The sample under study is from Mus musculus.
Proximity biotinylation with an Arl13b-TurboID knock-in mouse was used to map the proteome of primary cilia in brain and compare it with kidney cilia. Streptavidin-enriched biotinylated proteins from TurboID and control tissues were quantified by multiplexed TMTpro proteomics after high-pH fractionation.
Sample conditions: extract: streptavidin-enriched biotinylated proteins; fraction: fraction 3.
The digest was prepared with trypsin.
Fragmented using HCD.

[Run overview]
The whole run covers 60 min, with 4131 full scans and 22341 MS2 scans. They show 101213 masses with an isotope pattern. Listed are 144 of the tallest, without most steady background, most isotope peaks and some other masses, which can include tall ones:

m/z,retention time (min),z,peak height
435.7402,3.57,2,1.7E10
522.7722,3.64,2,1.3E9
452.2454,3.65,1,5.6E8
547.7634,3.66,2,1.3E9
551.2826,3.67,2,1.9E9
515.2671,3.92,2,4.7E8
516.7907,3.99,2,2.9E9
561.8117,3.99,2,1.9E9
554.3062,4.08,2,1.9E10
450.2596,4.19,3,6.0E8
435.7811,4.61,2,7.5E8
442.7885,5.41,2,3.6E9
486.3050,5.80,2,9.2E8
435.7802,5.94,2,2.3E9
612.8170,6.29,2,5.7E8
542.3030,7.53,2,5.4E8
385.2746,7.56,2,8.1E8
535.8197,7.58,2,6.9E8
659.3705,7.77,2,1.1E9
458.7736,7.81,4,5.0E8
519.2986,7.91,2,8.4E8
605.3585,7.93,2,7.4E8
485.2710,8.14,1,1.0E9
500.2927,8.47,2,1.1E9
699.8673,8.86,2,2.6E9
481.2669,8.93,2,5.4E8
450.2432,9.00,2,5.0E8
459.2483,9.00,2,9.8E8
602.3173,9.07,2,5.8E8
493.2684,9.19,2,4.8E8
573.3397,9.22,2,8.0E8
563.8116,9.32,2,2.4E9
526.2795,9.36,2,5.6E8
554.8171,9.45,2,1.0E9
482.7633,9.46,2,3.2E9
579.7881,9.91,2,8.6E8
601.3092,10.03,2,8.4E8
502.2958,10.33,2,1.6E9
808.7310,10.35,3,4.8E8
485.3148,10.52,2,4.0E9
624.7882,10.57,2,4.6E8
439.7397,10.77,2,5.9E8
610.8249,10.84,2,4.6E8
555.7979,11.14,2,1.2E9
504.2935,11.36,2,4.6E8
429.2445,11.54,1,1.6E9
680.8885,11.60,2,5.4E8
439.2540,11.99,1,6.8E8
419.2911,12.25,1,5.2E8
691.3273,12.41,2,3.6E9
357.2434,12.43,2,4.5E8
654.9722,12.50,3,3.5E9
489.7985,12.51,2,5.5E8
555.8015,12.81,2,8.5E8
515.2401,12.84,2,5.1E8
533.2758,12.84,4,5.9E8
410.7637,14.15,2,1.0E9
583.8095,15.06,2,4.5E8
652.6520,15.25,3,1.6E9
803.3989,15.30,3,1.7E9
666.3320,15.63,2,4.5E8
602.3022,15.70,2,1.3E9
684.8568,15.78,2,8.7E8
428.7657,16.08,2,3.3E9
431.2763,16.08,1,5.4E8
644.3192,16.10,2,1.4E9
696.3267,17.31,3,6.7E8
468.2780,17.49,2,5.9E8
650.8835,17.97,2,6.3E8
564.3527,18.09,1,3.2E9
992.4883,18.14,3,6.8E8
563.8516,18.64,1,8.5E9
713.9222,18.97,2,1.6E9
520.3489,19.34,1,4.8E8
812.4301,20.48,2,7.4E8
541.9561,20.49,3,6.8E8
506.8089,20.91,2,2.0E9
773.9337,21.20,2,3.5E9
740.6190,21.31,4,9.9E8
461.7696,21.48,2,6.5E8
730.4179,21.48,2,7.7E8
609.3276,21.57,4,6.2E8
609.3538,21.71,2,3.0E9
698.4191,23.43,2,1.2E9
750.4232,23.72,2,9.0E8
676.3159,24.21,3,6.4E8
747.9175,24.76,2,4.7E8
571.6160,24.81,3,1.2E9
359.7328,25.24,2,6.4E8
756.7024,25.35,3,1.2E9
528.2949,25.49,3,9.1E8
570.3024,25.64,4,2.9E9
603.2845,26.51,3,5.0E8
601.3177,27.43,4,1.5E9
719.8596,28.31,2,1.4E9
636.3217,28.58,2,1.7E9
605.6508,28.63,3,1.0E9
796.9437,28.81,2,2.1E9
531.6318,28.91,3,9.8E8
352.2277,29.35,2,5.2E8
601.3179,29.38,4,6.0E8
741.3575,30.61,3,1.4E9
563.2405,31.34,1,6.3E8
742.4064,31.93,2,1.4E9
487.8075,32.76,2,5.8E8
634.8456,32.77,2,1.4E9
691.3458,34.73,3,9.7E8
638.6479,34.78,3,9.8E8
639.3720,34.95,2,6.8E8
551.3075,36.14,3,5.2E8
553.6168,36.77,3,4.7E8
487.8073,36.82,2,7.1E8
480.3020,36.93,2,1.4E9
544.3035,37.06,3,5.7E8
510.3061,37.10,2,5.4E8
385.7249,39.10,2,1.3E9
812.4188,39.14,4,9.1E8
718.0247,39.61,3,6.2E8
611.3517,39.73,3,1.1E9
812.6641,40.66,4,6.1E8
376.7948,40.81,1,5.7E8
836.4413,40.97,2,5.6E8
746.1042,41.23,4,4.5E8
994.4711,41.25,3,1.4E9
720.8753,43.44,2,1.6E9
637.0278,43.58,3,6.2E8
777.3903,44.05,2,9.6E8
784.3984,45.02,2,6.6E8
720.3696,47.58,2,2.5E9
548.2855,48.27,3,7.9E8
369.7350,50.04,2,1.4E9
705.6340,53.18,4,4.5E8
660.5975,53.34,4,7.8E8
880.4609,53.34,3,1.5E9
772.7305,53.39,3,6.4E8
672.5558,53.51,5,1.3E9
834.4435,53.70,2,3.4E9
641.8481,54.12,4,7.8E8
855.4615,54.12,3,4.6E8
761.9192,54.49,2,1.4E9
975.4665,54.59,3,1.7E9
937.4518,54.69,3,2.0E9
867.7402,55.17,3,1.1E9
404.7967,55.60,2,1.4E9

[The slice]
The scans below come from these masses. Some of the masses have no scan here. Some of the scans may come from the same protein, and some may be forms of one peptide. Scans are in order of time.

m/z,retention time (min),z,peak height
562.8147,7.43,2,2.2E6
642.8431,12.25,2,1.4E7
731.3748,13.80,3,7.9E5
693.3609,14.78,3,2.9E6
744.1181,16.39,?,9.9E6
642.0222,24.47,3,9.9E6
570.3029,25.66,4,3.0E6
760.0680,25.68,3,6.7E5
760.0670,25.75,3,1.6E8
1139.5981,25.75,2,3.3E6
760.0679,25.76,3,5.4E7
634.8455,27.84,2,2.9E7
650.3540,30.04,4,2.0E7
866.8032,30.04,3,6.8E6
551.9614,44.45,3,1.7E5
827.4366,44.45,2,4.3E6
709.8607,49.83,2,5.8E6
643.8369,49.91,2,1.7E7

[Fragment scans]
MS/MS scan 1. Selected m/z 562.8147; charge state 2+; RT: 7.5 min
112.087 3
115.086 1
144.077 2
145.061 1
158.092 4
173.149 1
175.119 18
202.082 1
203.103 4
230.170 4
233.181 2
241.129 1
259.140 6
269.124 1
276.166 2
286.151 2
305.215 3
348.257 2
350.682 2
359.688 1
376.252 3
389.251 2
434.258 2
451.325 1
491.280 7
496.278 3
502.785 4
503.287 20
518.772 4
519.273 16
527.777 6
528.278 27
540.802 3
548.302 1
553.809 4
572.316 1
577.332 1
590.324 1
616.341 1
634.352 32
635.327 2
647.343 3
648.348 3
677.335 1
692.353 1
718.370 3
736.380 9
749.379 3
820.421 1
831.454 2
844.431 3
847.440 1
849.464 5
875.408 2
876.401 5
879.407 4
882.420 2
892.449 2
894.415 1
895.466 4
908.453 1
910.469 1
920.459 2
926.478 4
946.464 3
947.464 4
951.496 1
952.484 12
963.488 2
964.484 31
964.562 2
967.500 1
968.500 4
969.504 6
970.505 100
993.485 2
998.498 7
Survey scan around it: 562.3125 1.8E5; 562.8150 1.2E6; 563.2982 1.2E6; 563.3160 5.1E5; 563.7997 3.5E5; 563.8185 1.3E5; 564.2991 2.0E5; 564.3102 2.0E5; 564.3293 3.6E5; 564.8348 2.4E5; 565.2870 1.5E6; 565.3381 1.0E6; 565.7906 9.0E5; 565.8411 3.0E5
Assignments:
112.087	immonium R-17
158.092	y1-17
175.119	y1
259.140	y2-17
276.166	y2
305.215	tag ion
389.251	y3
434.258	b1
548.302	b2
553.809	precursor-18^2
577.332	y5
635.327	b3
718.370	b4-18
736.380	b4
831.454	b5-18
849.464	b5
Likeliest peptide: (tmtpro)-ENSTLTR
Confidence: speculative

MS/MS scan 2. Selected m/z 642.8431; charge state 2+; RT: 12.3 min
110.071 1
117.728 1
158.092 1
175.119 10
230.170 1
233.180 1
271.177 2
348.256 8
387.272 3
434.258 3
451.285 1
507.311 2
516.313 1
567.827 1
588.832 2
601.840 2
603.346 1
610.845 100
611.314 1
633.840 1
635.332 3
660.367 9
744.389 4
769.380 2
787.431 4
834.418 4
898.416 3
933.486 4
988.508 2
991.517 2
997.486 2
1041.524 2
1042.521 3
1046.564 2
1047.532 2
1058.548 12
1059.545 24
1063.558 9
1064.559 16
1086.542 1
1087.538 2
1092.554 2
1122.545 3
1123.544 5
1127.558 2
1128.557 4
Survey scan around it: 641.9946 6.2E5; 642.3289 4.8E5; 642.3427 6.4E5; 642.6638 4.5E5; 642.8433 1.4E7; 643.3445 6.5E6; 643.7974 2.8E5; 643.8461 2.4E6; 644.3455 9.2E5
Assignments:
158.092	y1-17
175.119	y1
271.177	y2-17
387.272	y3
434.258	b1
507.311	a2
516.313	y4
603.346	y5
610.845	precursor-64^2
633.840	precursor-18^2
769.380	b4
787.431	y7-64
834.418	b5-64
898.416	b5
933.486	b6-64
997.486	b6
1046.564	b7-64
1092.554	b7-18
Likeliest peptide: (tmtpro)-ETM(ox)SEVLR
Confidence: good

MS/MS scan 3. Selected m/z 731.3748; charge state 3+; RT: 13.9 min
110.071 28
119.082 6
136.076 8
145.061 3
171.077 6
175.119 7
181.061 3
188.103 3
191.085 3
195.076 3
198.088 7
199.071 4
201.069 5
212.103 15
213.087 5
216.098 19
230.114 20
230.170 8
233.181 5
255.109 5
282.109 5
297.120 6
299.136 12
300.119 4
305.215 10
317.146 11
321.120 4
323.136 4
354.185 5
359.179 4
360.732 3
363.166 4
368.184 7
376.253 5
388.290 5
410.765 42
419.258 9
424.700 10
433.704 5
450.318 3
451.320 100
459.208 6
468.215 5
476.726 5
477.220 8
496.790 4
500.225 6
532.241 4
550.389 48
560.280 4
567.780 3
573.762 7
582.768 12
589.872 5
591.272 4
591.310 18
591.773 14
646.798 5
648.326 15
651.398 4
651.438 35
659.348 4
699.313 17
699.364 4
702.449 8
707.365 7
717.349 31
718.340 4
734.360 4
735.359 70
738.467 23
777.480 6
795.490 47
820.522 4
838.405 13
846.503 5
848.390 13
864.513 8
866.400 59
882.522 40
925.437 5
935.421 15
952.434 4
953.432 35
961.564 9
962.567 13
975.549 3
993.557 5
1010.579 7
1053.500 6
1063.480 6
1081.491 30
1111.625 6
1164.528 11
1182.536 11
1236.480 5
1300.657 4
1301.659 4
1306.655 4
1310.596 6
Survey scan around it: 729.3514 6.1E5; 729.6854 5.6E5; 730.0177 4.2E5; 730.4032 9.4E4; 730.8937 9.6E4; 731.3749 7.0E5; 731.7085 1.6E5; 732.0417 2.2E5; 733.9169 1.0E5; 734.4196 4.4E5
Assignments:
145.061	internal GS
188.103	internal SQ-28
198.088	internal SQ-18
212.103	internal QT-18
216.098	internal SQ
230.114	internal QT
299.136	internal SQT-18
305.215	tag ion
317.146	internal SQT
360.732	y4-18^2
419.258	b1
451.320	y1
496.790	y7-18^2
550.389	y2
591.310	b3
648.326	b4
651.438	y3
707.365	a5
717.349	b5-18
735.359	b5
738.467	y4
777.480	y5-18
795.490	y5
838.405	a6
848.390	b6-18
864.513	y6-18
866.400	b6
882.522	y6
925.437	a7
935.421	b7-18
953.432	b7
993.557	y7-17
1010.579	y7
1053.500	a8
1063.480	b8-18
1081.491	b8
1111.625	y8
1164.528	b9-18
1182.536	b9
1310.596	b10
Likeliest peptide: (tmtpro)-NGDGSMSQTQSGSTVK(tmtpro)
Confidence: firm

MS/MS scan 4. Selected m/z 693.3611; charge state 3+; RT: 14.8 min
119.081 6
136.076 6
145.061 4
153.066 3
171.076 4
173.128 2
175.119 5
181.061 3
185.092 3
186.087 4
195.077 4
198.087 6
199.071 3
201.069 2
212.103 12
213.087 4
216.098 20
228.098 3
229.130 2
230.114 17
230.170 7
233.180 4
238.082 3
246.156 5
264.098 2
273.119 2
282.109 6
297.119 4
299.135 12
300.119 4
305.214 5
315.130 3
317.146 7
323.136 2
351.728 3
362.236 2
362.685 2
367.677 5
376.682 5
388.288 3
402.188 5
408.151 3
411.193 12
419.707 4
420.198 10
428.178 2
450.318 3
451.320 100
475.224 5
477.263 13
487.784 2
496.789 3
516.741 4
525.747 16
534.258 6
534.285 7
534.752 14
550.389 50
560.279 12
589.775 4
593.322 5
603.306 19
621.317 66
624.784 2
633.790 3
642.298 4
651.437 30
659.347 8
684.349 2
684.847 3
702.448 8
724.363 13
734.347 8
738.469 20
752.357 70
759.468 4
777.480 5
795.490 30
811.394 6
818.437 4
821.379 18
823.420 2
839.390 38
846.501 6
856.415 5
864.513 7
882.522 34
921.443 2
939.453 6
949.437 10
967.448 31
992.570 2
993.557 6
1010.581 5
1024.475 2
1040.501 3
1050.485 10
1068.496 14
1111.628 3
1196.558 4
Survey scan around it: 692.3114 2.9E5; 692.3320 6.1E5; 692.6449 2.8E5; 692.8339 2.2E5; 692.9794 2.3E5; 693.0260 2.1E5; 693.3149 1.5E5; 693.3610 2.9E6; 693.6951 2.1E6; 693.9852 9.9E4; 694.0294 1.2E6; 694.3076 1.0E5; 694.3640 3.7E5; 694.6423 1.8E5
Compared with scan 3, this peptide measures about 114.04 Da lighter. Recurring here: scan 3's y1, y2, y3, y4, y5, y6, y7 and y8. Moved by the same mass: that scan's b3 to 477.263 (b2 here), b4 to 534.285 (b3 here), b5 to 621.317 (b4 here), b6 to 752.357 (b5 here), b7 to 839.390 (b6 here).
Assignments:
145.061	internal GS
198.087	internal SQ-18
212.103	internal QT-18
216.098	internal SQ
230.114	internal QT
273.119	internal QSG
299.135	internal SQT-18
305.214	tag ion
317.146	internal SQT
362.236	b1
451.320	y1
477.263	b2
496.789	y7-18^2
534.285	b3
550.389	y2
593.322	a4
603.306	b4-18
621.317	b4
651.437	y3
724.363	a5
734.347	b5-18
738.469	y4
752.357	b5
777.480	y5-18
795.490	y5
811.394	a6
821.379	b6-18
839.390	b6
864.513	y6-18
882.522	y6
939.453	a7
949.437	b7-18
967.448	b7
992.570	y7-18
993.557	y7-17
1010.581	y7
1040.501	a8
1050.485	b8-18
1068.496	b8
1111.628	y8
1196.558	b9
Likeliest peptide: (tmtpro)-GDGSMSQTQSGSTVK(tmtpro)
Confidence: firm

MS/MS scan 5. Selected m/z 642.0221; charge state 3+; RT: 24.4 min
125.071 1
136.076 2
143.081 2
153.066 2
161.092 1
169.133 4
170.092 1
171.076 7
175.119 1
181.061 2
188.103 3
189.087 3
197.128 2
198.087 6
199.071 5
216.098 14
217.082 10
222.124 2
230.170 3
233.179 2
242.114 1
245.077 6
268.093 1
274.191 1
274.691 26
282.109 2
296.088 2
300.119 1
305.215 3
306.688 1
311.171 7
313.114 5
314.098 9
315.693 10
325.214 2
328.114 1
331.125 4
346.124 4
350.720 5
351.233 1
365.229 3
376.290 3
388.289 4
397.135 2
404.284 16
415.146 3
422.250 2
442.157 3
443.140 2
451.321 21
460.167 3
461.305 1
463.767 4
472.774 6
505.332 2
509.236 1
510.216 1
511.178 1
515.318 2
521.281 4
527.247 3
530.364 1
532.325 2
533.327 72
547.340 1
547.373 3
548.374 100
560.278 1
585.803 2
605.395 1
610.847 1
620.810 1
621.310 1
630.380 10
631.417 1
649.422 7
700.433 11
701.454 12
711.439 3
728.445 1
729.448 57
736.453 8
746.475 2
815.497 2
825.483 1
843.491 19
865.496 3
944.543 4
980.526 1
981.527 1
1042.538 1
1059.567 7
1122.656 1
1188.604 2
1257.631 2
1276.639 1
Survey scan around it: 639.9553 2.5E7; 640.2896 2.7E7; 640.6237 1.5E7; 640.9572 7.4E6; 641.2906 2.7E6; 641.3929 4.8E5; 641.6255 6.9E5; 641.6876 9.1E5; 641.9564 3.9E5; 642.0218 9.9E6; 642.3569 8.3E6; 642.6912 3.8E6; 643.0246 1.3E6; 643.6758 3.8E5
Assignments:
161.092	internal ST-28
169.133	internal PV-28
171.076	internal ST-18
188.103	internal NT-28
189.087	internal ST
197.128	internal PV
198.087	internal NT-18
199.071	internal TD-18
216.098	internal NT
217.082	internal TD
245.077	internal DE
274.691	y2^2
305.215	tag ion
311.171	internal PVN
313.114	internal NTD-18
325.214	y3^2
328.114	internal TDE-18
331.125	internal NTD
346.124	internal TDE
376.290	a1
404.284	b1
451.321	y1
460.167	internal NTDE
505.332	a2
515.318	b2-18
527.247	internal PVNTD
530.364	y2-18
533.327	b2
548.374	y2
630.380	b3
631.417	y3-18
649.422	y3
701.454	a4
711.439	b4-18
729.448	b4
736.453	y4
815.497	a5
825.483	b5-18
843.491	b5
865.496	y5
944.543	b6
980.526	y6
981.527	y6 iso1
1042.538	b7-17
1059.567	b7
1188.604	b8
1257.631	b9-18
Likeliest peptide: (tmtpro)-VEPVNTDESTPK(tmtpro)
Confidence: firm

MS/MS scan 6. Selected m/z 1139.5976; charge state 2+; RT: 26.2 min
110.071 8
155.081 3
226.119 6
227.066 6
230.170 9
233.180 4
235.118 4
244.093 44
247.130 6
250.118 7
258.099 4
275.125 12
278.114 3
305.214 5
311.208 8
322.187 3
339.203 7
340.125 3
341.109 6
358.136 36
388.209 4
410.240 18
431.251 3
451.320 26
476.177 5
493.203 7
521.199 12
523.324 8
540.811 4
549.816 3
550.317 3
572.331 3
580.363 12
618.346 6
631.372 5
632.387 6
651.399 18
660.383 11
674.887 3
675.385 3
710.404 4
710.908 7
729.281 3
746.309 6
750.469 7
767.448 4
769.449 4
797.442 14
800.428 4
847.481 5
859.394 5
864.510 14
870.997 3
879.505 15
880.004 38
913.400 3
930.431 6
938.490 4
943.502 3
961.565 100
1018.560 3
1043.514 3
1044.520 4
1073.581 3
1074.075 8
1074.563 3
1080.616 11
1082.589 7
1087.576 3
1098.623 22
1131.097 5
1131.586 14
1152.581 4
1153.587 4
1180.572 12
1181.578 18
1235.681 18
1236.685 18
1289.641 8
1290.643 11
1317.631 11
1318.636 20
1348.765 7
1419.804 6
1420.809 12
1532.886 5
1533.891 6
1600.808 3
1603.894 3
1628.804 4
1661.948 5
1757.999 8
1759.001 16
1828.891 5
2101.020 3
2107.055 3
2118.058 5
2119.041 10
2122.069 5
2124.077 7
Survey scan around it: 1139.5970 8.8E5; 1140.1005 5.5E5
Assignments:
110.071	immonium H
155.081	internal PG
226.119	internal PGA
227.066	b2-17
235.118	internal HP
244.093	b2
247.130	internal HH-28
250.118	internal NY-28
275.125	internal HH
278.114	internal NY
305.214	tag ion
322.187	internal AIH
339.203	internal PGAI
340.125	b3-18
341.109	b3-17
358.136	b3
388.209	internal IHH
410.240	internal PGAIA
451.320	y1
493.203	a4
521.199	b4
523.324	internal PGAIAI
580.363	y2
651.399	y3
674.887	y9^2
675.385	y9^2 iso1
710.404	y10^2
729.281	b7-17
746.309	b7
750.469	y4
847.481	y5-17
859.394	b8
864.510	y5
870.997	y14-17^2
879.505	y14^2
913.400	b9-17
930.431	b9
961.565	y6
1043.514	b10
1073.581	y17-17^2
1080.616	y7-18
1098.623	y7
1152.581	a11
1153.587	a11 iso1
1180.572	b11
1235.681	y8
1236.685	y8 iso1
1289.641	a12
1290.643	a12 iso1
1317.631	b12
1348.765	y9
1419.804	y10
1532.886	y11
1533.891	y11 iso1
1757.999	y14
1759.001	y14 iso1
Likeliest peptide: DQNYPGAIAIHHPNVAEK(tmtpro)
Confidence: firm

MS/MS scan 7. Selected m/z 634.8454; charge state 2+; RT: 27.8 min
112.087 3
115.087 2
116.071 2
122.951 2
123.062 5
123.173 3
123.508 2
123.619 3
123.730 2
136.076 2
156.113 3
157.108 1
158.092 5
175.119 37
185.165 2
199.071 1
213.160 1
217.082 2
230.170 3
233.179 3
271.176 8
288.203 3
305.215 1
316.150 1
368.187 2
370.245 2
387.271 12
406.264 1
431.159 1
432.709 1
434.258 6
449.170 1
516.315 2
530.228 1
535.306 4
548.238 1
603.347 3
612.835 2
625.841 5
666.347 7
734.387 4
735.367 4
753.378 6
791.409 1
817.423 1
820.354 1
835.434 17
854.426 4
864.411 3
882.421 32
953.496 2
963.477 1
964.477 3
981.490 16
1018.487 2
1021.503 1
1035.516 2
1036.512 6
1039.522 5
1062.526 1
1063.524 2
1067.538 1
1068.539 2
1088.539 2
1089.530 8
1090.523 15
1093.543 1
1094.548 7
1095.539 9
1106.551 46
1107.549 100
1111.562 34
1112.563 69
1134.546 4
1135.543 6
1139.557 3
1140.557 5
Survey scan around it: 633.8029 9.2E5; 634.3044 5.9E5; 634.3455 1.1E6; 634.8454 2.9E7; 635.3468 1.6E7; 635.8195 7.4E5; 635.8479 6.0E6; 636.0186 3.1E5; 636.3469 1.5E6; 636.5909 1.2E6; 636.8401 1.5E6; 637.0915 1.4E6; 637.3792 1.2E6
Relative to scan 2, this peptide measures about 16.00 Da lighter. The peaks in common include that scan's b1, y1, y3, y4 and y5. Moved by the same mass: scan 2's b4 to 753.378, b5 to 882.421, b6 to 981.490.
Assignments:
112.087	immonium R-17
157.108	y1-18
158.092	y1-17
175.119	y1
271.176	y2-17
288.203	y2
305.215	tag ion
316.150	internal SEV
370.245	y3-17
387.271	y3
406.264	a1
434.258	b1
449.170	internal TMSE
516.315	y4
535.306	b2
603.347	y5
625.841	precursor-18^2
666.347	b3
734.387	y6
735.367	b4-18
753.378	b4
817.423	y7-18
835.434	y7
854.426	a5
864.411	b5-18
882.421	b5
953.496	a6
963.477	b6-18
981.490	b6
Likeliest peptide: (tmtpro)-ETMSEVLR
Confidence: firm

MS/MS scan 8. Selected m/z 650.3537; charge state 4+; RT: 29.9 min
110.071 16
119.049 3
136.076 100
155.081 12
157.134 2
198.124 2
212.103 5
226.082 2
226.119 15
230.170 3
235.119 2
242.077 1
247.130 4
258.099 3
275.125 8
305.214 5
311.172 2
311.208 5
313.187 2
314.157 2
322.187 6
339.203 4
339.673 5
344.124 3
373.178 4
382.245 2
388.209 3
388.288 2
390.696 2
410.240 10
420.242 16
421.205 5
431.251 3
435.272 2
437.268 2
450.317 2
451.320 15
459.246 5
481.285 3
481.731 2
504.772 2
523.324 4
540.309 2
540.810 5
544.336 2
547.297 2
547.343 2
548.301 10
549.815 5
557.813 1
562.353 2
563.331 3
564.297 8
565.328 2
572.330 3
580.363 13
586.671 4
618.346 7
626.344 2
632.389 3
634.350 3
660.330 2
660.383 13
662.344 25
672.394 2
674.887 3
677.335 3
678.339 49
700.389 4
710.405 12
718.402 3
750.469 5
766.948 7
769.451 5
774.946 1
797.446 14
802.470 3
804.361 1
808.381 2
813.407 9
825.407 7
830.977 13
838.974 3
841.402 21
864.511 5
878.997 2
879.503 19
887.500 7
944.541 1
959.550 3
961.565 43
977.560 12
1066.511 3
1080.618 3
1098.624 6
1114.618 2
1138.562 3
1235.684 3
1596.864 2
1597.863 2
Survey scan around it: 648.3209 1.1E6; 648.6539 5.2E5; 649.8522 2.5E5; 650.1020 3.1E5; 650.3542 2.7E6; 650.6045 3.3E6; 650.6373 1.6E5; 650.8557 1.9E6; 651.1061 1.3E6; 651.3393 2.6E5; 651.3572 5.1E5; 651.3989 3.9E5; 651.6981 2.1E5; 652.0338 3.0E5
Assignments: none
Likeliest peptide: unknown

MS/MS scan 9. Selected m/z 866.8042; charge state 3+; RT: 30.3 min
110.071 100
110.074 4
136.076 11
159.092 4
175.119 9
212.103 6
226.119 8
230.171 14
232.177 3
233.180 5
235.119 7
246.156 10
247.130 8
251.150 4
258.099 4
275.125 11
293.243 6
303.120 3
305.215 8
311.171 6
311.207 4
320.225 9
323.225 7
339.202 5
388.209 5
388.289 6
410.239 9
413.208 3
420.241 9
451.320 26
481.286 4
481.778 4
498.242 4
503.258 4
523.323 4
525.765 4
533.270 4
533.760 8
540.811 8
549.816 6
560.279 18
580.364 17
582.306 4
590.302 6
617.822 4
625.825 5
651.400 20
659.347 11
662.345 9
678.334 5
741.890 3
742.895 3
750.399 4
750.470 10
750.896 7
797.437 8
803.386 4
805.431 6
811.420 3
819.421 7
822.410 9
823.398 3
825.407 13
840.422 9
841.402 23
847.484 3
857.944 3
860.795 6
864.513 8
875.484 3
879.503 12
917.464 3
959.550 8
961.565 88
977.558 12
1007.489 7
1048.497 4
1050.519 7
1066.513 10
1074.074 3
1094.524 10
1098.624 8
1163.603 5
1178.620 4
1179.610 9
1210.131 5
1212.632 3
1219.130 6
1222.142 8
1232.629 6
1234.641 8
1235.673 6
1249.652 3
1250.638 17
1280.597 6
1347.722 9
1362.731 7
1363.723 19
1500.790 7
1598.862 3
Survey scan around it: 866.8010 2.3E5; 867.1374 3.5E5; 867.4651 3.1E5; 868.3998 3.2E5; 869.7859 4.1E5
Relative to scan 6, this peptide measures about 320.21 Da heavier. Recurring here: scan 6's y1, y2, y3, y4, y5, y6, y7 and y8. Moved by the same mass: that scan's b7 to 1066.513, b8 to 1179.610, b9 to 1250.638, b10 to 1363.723, b11 to 1500.790.
Assignments:
110.071	immonium H
136.076	immonium Y
212.103	internal PN
235.119	internal HP
247.130	internal HH-28
251.150	internal IH
275.125	internal HH
305.215	tag ion
311.171	internal PNV
388.209	internal IHH
420.241	b1
451.320	y1
481.286	y6^2
540.811	y7-18^2
549.816	y7^2
580.364	y2
651.400	y3
662.345	b3
741.890	b11-18^2
750.470	y4
750.896	b11^2
819.421	b12^2
825.407	b4
847.484	y5-17
860.795	precursor-18^3
864.513	y5
961.565	y6
1048.497	b7-18
1066.513	b7
1098.624	y7
1179.610	b8
1232.629	b9-18
1235.673	y8
1250.638	b9
1363.723	b10
1500.790	b11
Likeliest peptide: (tmtpro)-DQNYP(ox)GAIAIHHPNVAEK(tmtpro)
Confidence: tentative

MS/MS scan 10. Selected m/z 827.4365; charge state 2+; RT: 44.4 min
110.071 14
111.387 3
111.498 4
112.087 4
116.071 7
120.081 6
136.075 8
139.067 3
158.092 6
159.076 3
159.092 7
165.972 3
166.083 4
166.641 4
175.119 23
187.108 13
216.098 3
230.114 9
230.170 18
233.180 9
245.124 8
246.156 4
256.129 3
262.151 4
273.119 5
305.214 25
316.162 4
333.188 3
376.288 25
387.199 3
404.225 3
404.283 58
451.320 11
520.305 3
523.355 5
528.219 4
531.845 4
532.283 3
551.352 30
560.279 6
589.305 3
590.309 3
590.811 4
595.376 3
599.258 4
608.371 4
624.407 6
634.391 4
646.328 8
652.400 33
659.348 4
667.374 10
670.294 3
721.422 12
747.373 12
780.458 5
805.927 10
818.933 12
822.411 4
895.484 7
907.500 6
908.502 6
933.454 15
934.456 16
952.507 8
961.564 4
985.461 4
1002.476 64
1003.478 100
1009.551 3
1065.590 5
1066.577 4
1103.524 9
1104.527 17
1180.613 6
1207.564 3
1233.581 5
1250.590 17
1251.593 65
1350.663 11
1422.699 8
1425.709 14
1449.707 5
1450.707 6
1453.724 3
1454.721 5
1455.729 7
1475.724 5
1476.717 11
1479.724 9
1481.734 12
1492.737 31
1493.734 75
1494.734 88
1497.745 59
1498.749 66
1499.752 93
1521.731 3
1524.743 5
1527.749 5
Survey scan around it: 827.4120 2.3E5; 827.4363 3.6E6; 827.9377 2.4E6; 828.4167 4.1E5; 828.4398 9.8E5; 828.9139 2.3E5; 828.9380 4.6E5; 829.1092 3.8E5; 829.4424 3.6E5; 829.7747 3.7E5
Assignments:
112.087	immonium R-17
120.081	immonium F
158.092	y1-17
159.092	immonium W
175.119	y1
216.098	internal TGG
230.114	internal AAS
245.124	y2-17
262.151	y2
273.119	internal TGGG
305.214	tag ion
316.162	y3-17
333.188	y3
376.288	a1
387.199	y4-17
404.225	y4
404.283	b1
523.355	a2
532.283	y6
551.352	b2
589.305	y7
624.407	a3
634.391	b3-18
646.328	y8
652.400	b3
721.422	b4
747.373	y9
907.500	b5
908.502	b5 iso1
933.454	y10
934.456	y10 iso1
1002.476	y11
1103.524	y12
1250.590	y13
Likeliest peptide: (tmtpro)-VFTS(-h2o)WTGGGAAASR
Confidence: good

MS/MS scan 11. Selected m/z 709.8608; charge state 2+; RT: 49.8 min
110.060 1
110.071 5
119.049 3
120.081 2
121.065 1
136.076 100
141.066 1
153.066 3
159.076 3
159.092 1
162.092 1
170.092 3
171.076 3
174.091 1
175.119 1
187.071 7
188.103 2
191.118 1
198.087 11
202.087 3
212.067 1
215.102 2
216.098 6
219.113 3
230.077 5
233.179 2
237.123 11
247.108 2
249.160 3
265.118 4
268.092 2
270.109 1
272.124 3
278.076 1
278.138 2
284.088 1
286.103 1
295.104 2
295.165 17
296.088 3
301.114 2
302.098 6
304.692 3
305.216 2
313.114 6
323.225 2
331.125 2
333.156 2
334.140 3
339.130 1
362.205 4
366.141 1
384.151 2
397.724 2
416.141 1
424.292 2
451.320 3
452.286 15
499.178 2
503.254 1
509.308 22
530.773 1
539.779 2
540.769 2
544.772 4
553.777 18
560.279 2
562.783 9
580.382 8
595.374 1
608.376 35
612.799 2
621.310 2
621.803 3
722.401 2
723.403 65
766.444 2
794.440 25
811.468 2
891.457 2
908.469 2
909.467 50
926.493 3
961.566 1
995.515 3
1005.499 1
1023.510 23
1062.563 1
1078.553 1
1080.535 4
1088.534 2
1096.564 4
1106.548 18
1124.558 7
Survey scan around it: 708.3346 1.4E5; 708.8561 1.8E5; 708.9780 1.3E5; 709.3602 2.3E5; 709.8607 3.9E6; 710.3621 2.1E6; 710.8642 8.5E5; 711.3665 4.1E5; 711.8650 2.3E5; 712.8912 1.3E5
Assignments:
120.081	immonium F
136.076	immonium Y
159.076	internal DA-28
187.071	internal DA
188.103	internal NT-28
198.087	internal NT-18
215.102	internal VD
216.098	internal NT
230.077	internal DN
237.123	internal TY-28
247.108	internal TY-18
265.118	internal TY
272.124	internal GVD
295.165	y2
301.114	internal ADN
302.098	internal DAD
305.216	tag ion
313.114	internal DNT-18
331.125	internal DNT
416.141	internal DADN
424.292	a1
452.286	b1
509.308	b2
580.382	a3
608.376	b3
723.403	b4
766.444	a5
794.440	b5
891.457	b6-18
909.467	b6
995.515	a7
1005.499	b7-18
1023.510	b7
1096.564	a8
1106.548	b8-18
1124.558	b8
Likeliest peptide: (tmtpro)-FGVDADNTYI
Confidence: firm

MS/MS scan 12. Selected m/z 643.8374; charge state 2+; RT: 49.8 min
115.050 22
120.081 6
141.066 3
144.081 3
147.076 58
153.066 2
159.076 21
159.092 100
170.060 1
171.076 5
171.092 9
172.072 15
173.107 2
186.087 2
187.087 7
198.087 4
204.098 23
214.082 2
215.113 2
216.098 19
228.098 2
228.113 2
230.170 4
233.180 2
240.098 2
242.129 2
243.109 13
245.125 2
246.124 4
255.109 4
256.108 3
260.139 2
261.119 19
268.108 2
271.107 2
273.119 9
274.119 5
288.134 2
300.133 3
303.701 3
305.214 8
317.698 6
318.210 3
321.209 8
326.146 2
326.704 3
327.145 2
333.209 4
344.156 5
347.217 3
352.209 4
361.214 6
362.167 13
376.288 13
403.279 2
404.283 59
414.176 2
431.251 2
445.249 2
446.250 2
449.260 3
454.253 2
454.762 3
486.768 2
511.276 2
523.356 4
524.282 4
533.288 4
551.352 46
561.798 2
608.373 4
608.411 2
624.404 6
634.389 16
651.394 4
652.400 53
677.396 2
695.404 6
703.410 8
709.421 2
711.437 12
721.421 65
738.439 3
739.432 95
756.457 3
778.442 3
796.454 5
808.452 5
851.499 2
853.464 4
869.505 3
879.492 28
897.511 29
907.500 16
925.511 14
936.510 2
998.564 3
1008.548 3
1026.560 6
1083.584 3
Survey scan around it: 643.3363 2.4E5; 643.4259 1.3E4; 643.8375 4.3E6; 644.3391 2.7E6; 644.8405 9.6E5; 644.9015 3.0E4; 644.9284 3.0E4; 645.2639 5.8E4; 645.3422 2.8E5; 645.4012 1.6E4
Compared with scan 10, this peptide measures about 367.20 Da lighter. Shared peaks include scan 10's b1, b2 and b3.
Assignments:
115.050	internal GG
120.081	immonium F
141.066	internal TG-18
147.076	y2
159.076	internal TG
159.092	immonium W
172.072	internal GGG
186.087	y3-18
198.087	internal TGG-18
204.098	y3
216.098	internal TGG
243.109	y4-18
246.124	internal SW-28
256.108	internal SW-18
260.139	internal WT-28
261.119	y4
273.119	internal TGGG
274.119	internal SW
288.134	internal WT
305.214	tag ion
344.156	y5-18
362.167	y5
376.288	a1
404.283	b1
523.356	a2
551.352	b2
624.404	a3
634.389	b3-18
652.400	b3
711.437	a4
721.421	b4-18
739.432	b4
897.511	a5
907.500	b5-18
925.511	b5
998.564	a6
1008.548	b6-18
1026.560	b6
1083.584	b7
Likeliest peptide: (tmtpro)-VFTSWTGGGA
Confidence: firm

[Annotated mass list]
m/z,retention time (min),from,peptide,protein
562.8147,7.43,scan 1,(tmtpro)-ENSTLTR (only a guess),-
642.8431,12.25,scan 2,(tmtpro)-ETM(ox)SEVLR,Arl13b
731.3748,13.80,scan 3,(tmtpro)-NGDGSMSQTQSGSTVK(tmtpro),"Protease 1 (P15636) of Achromobacter lyticus, a contaminant"
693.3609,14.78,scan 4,(tmtpro)-GDGSMSQTQSGSTVK(tmtpro),"Protease 1 (P15636) of Achromobacter lyticus, a contaminant"
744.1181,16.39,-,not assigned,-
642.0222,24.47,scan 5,(tmtpro)-VEPVNTDESTPK(tmtpro),Arl13b
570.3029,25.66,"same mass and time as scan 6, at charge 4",DQNYPGAIAIHHPNVAEK(tmtpro),"Protease 1 (P15636) of Achromobacter lyticus, a contaminant"
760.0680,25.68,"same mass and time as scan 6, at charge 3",DQNYPGAIAIHHPNVAEK(tmtpro),"Protease 1 (P15636) of Achromobacter lyticus, a contaminant"
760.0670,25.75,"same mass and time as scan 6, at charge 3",DQNYPGAIAIHHPNVAEK(tmtpro),"Protease 1 (P15636) of Achromobacter lyticus, a contaminant"
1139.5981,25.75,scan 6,DQNYPGAIAIHHPNVAEK(tmtpro),"Protease 1 (P15636) of Achromobacter lyticus, a contaminant"
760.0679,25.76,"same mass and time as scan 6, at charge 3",DQNYPGAIAIHHPNVAEK(tmtpro),"Protease 1 (P15636) of Achromobacter lyticus, a contaminant"
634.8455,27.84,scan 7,(tmtpro)-ETMSEVLR,Arl13b
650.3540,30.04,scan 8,not assigned,-
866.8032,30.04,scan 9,(tmtpro)-DQNYP(ox)GAIAIHHPNVAEK(tmtpro) (uncertain),"Protease 1 (P15636) of Achromobacter lyticus, a contaminant, if the peptide is right"
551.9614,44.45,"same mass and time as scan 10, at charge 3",(tmtpro)-VFTS(-h2o)WTGGGAAASR,"Protease 1 (P15636) of Achromobacter lyticus, a contaminant"
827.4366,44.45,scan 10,(tmtpro)-VFTS(-h2o)WTGGGAAASR,"Protease 1 (P15636) of Achromobacter lyticus, a contaminant"
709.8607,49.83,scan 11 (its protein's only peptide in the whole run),(tmtpro)-FGVDADNTYI,Cdhr5 (rests on one peptide)
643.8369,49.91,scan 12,(tmtpro)-VFTSWTGGGA,"Protease 1 (P15636) of Achromobacter lyticus, a contaminant"

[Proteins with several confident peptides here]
- Scans 2, 5 and 7: 2 peptides of ADP-ribosylation factor-like protein 13B (Arl13b, Q640N2). These scans cover residues 109-116 and 358-369 of its 427 residues.
- Scans 3, 4, 6, 10 and 12: 5 peptides of Protease 1 (P15636, Achromobacter lyticus), a common contaminant. These scans cover residues 296-311, 343-360 and 435-448 of its 653 residues. Scan 9 may belong here too.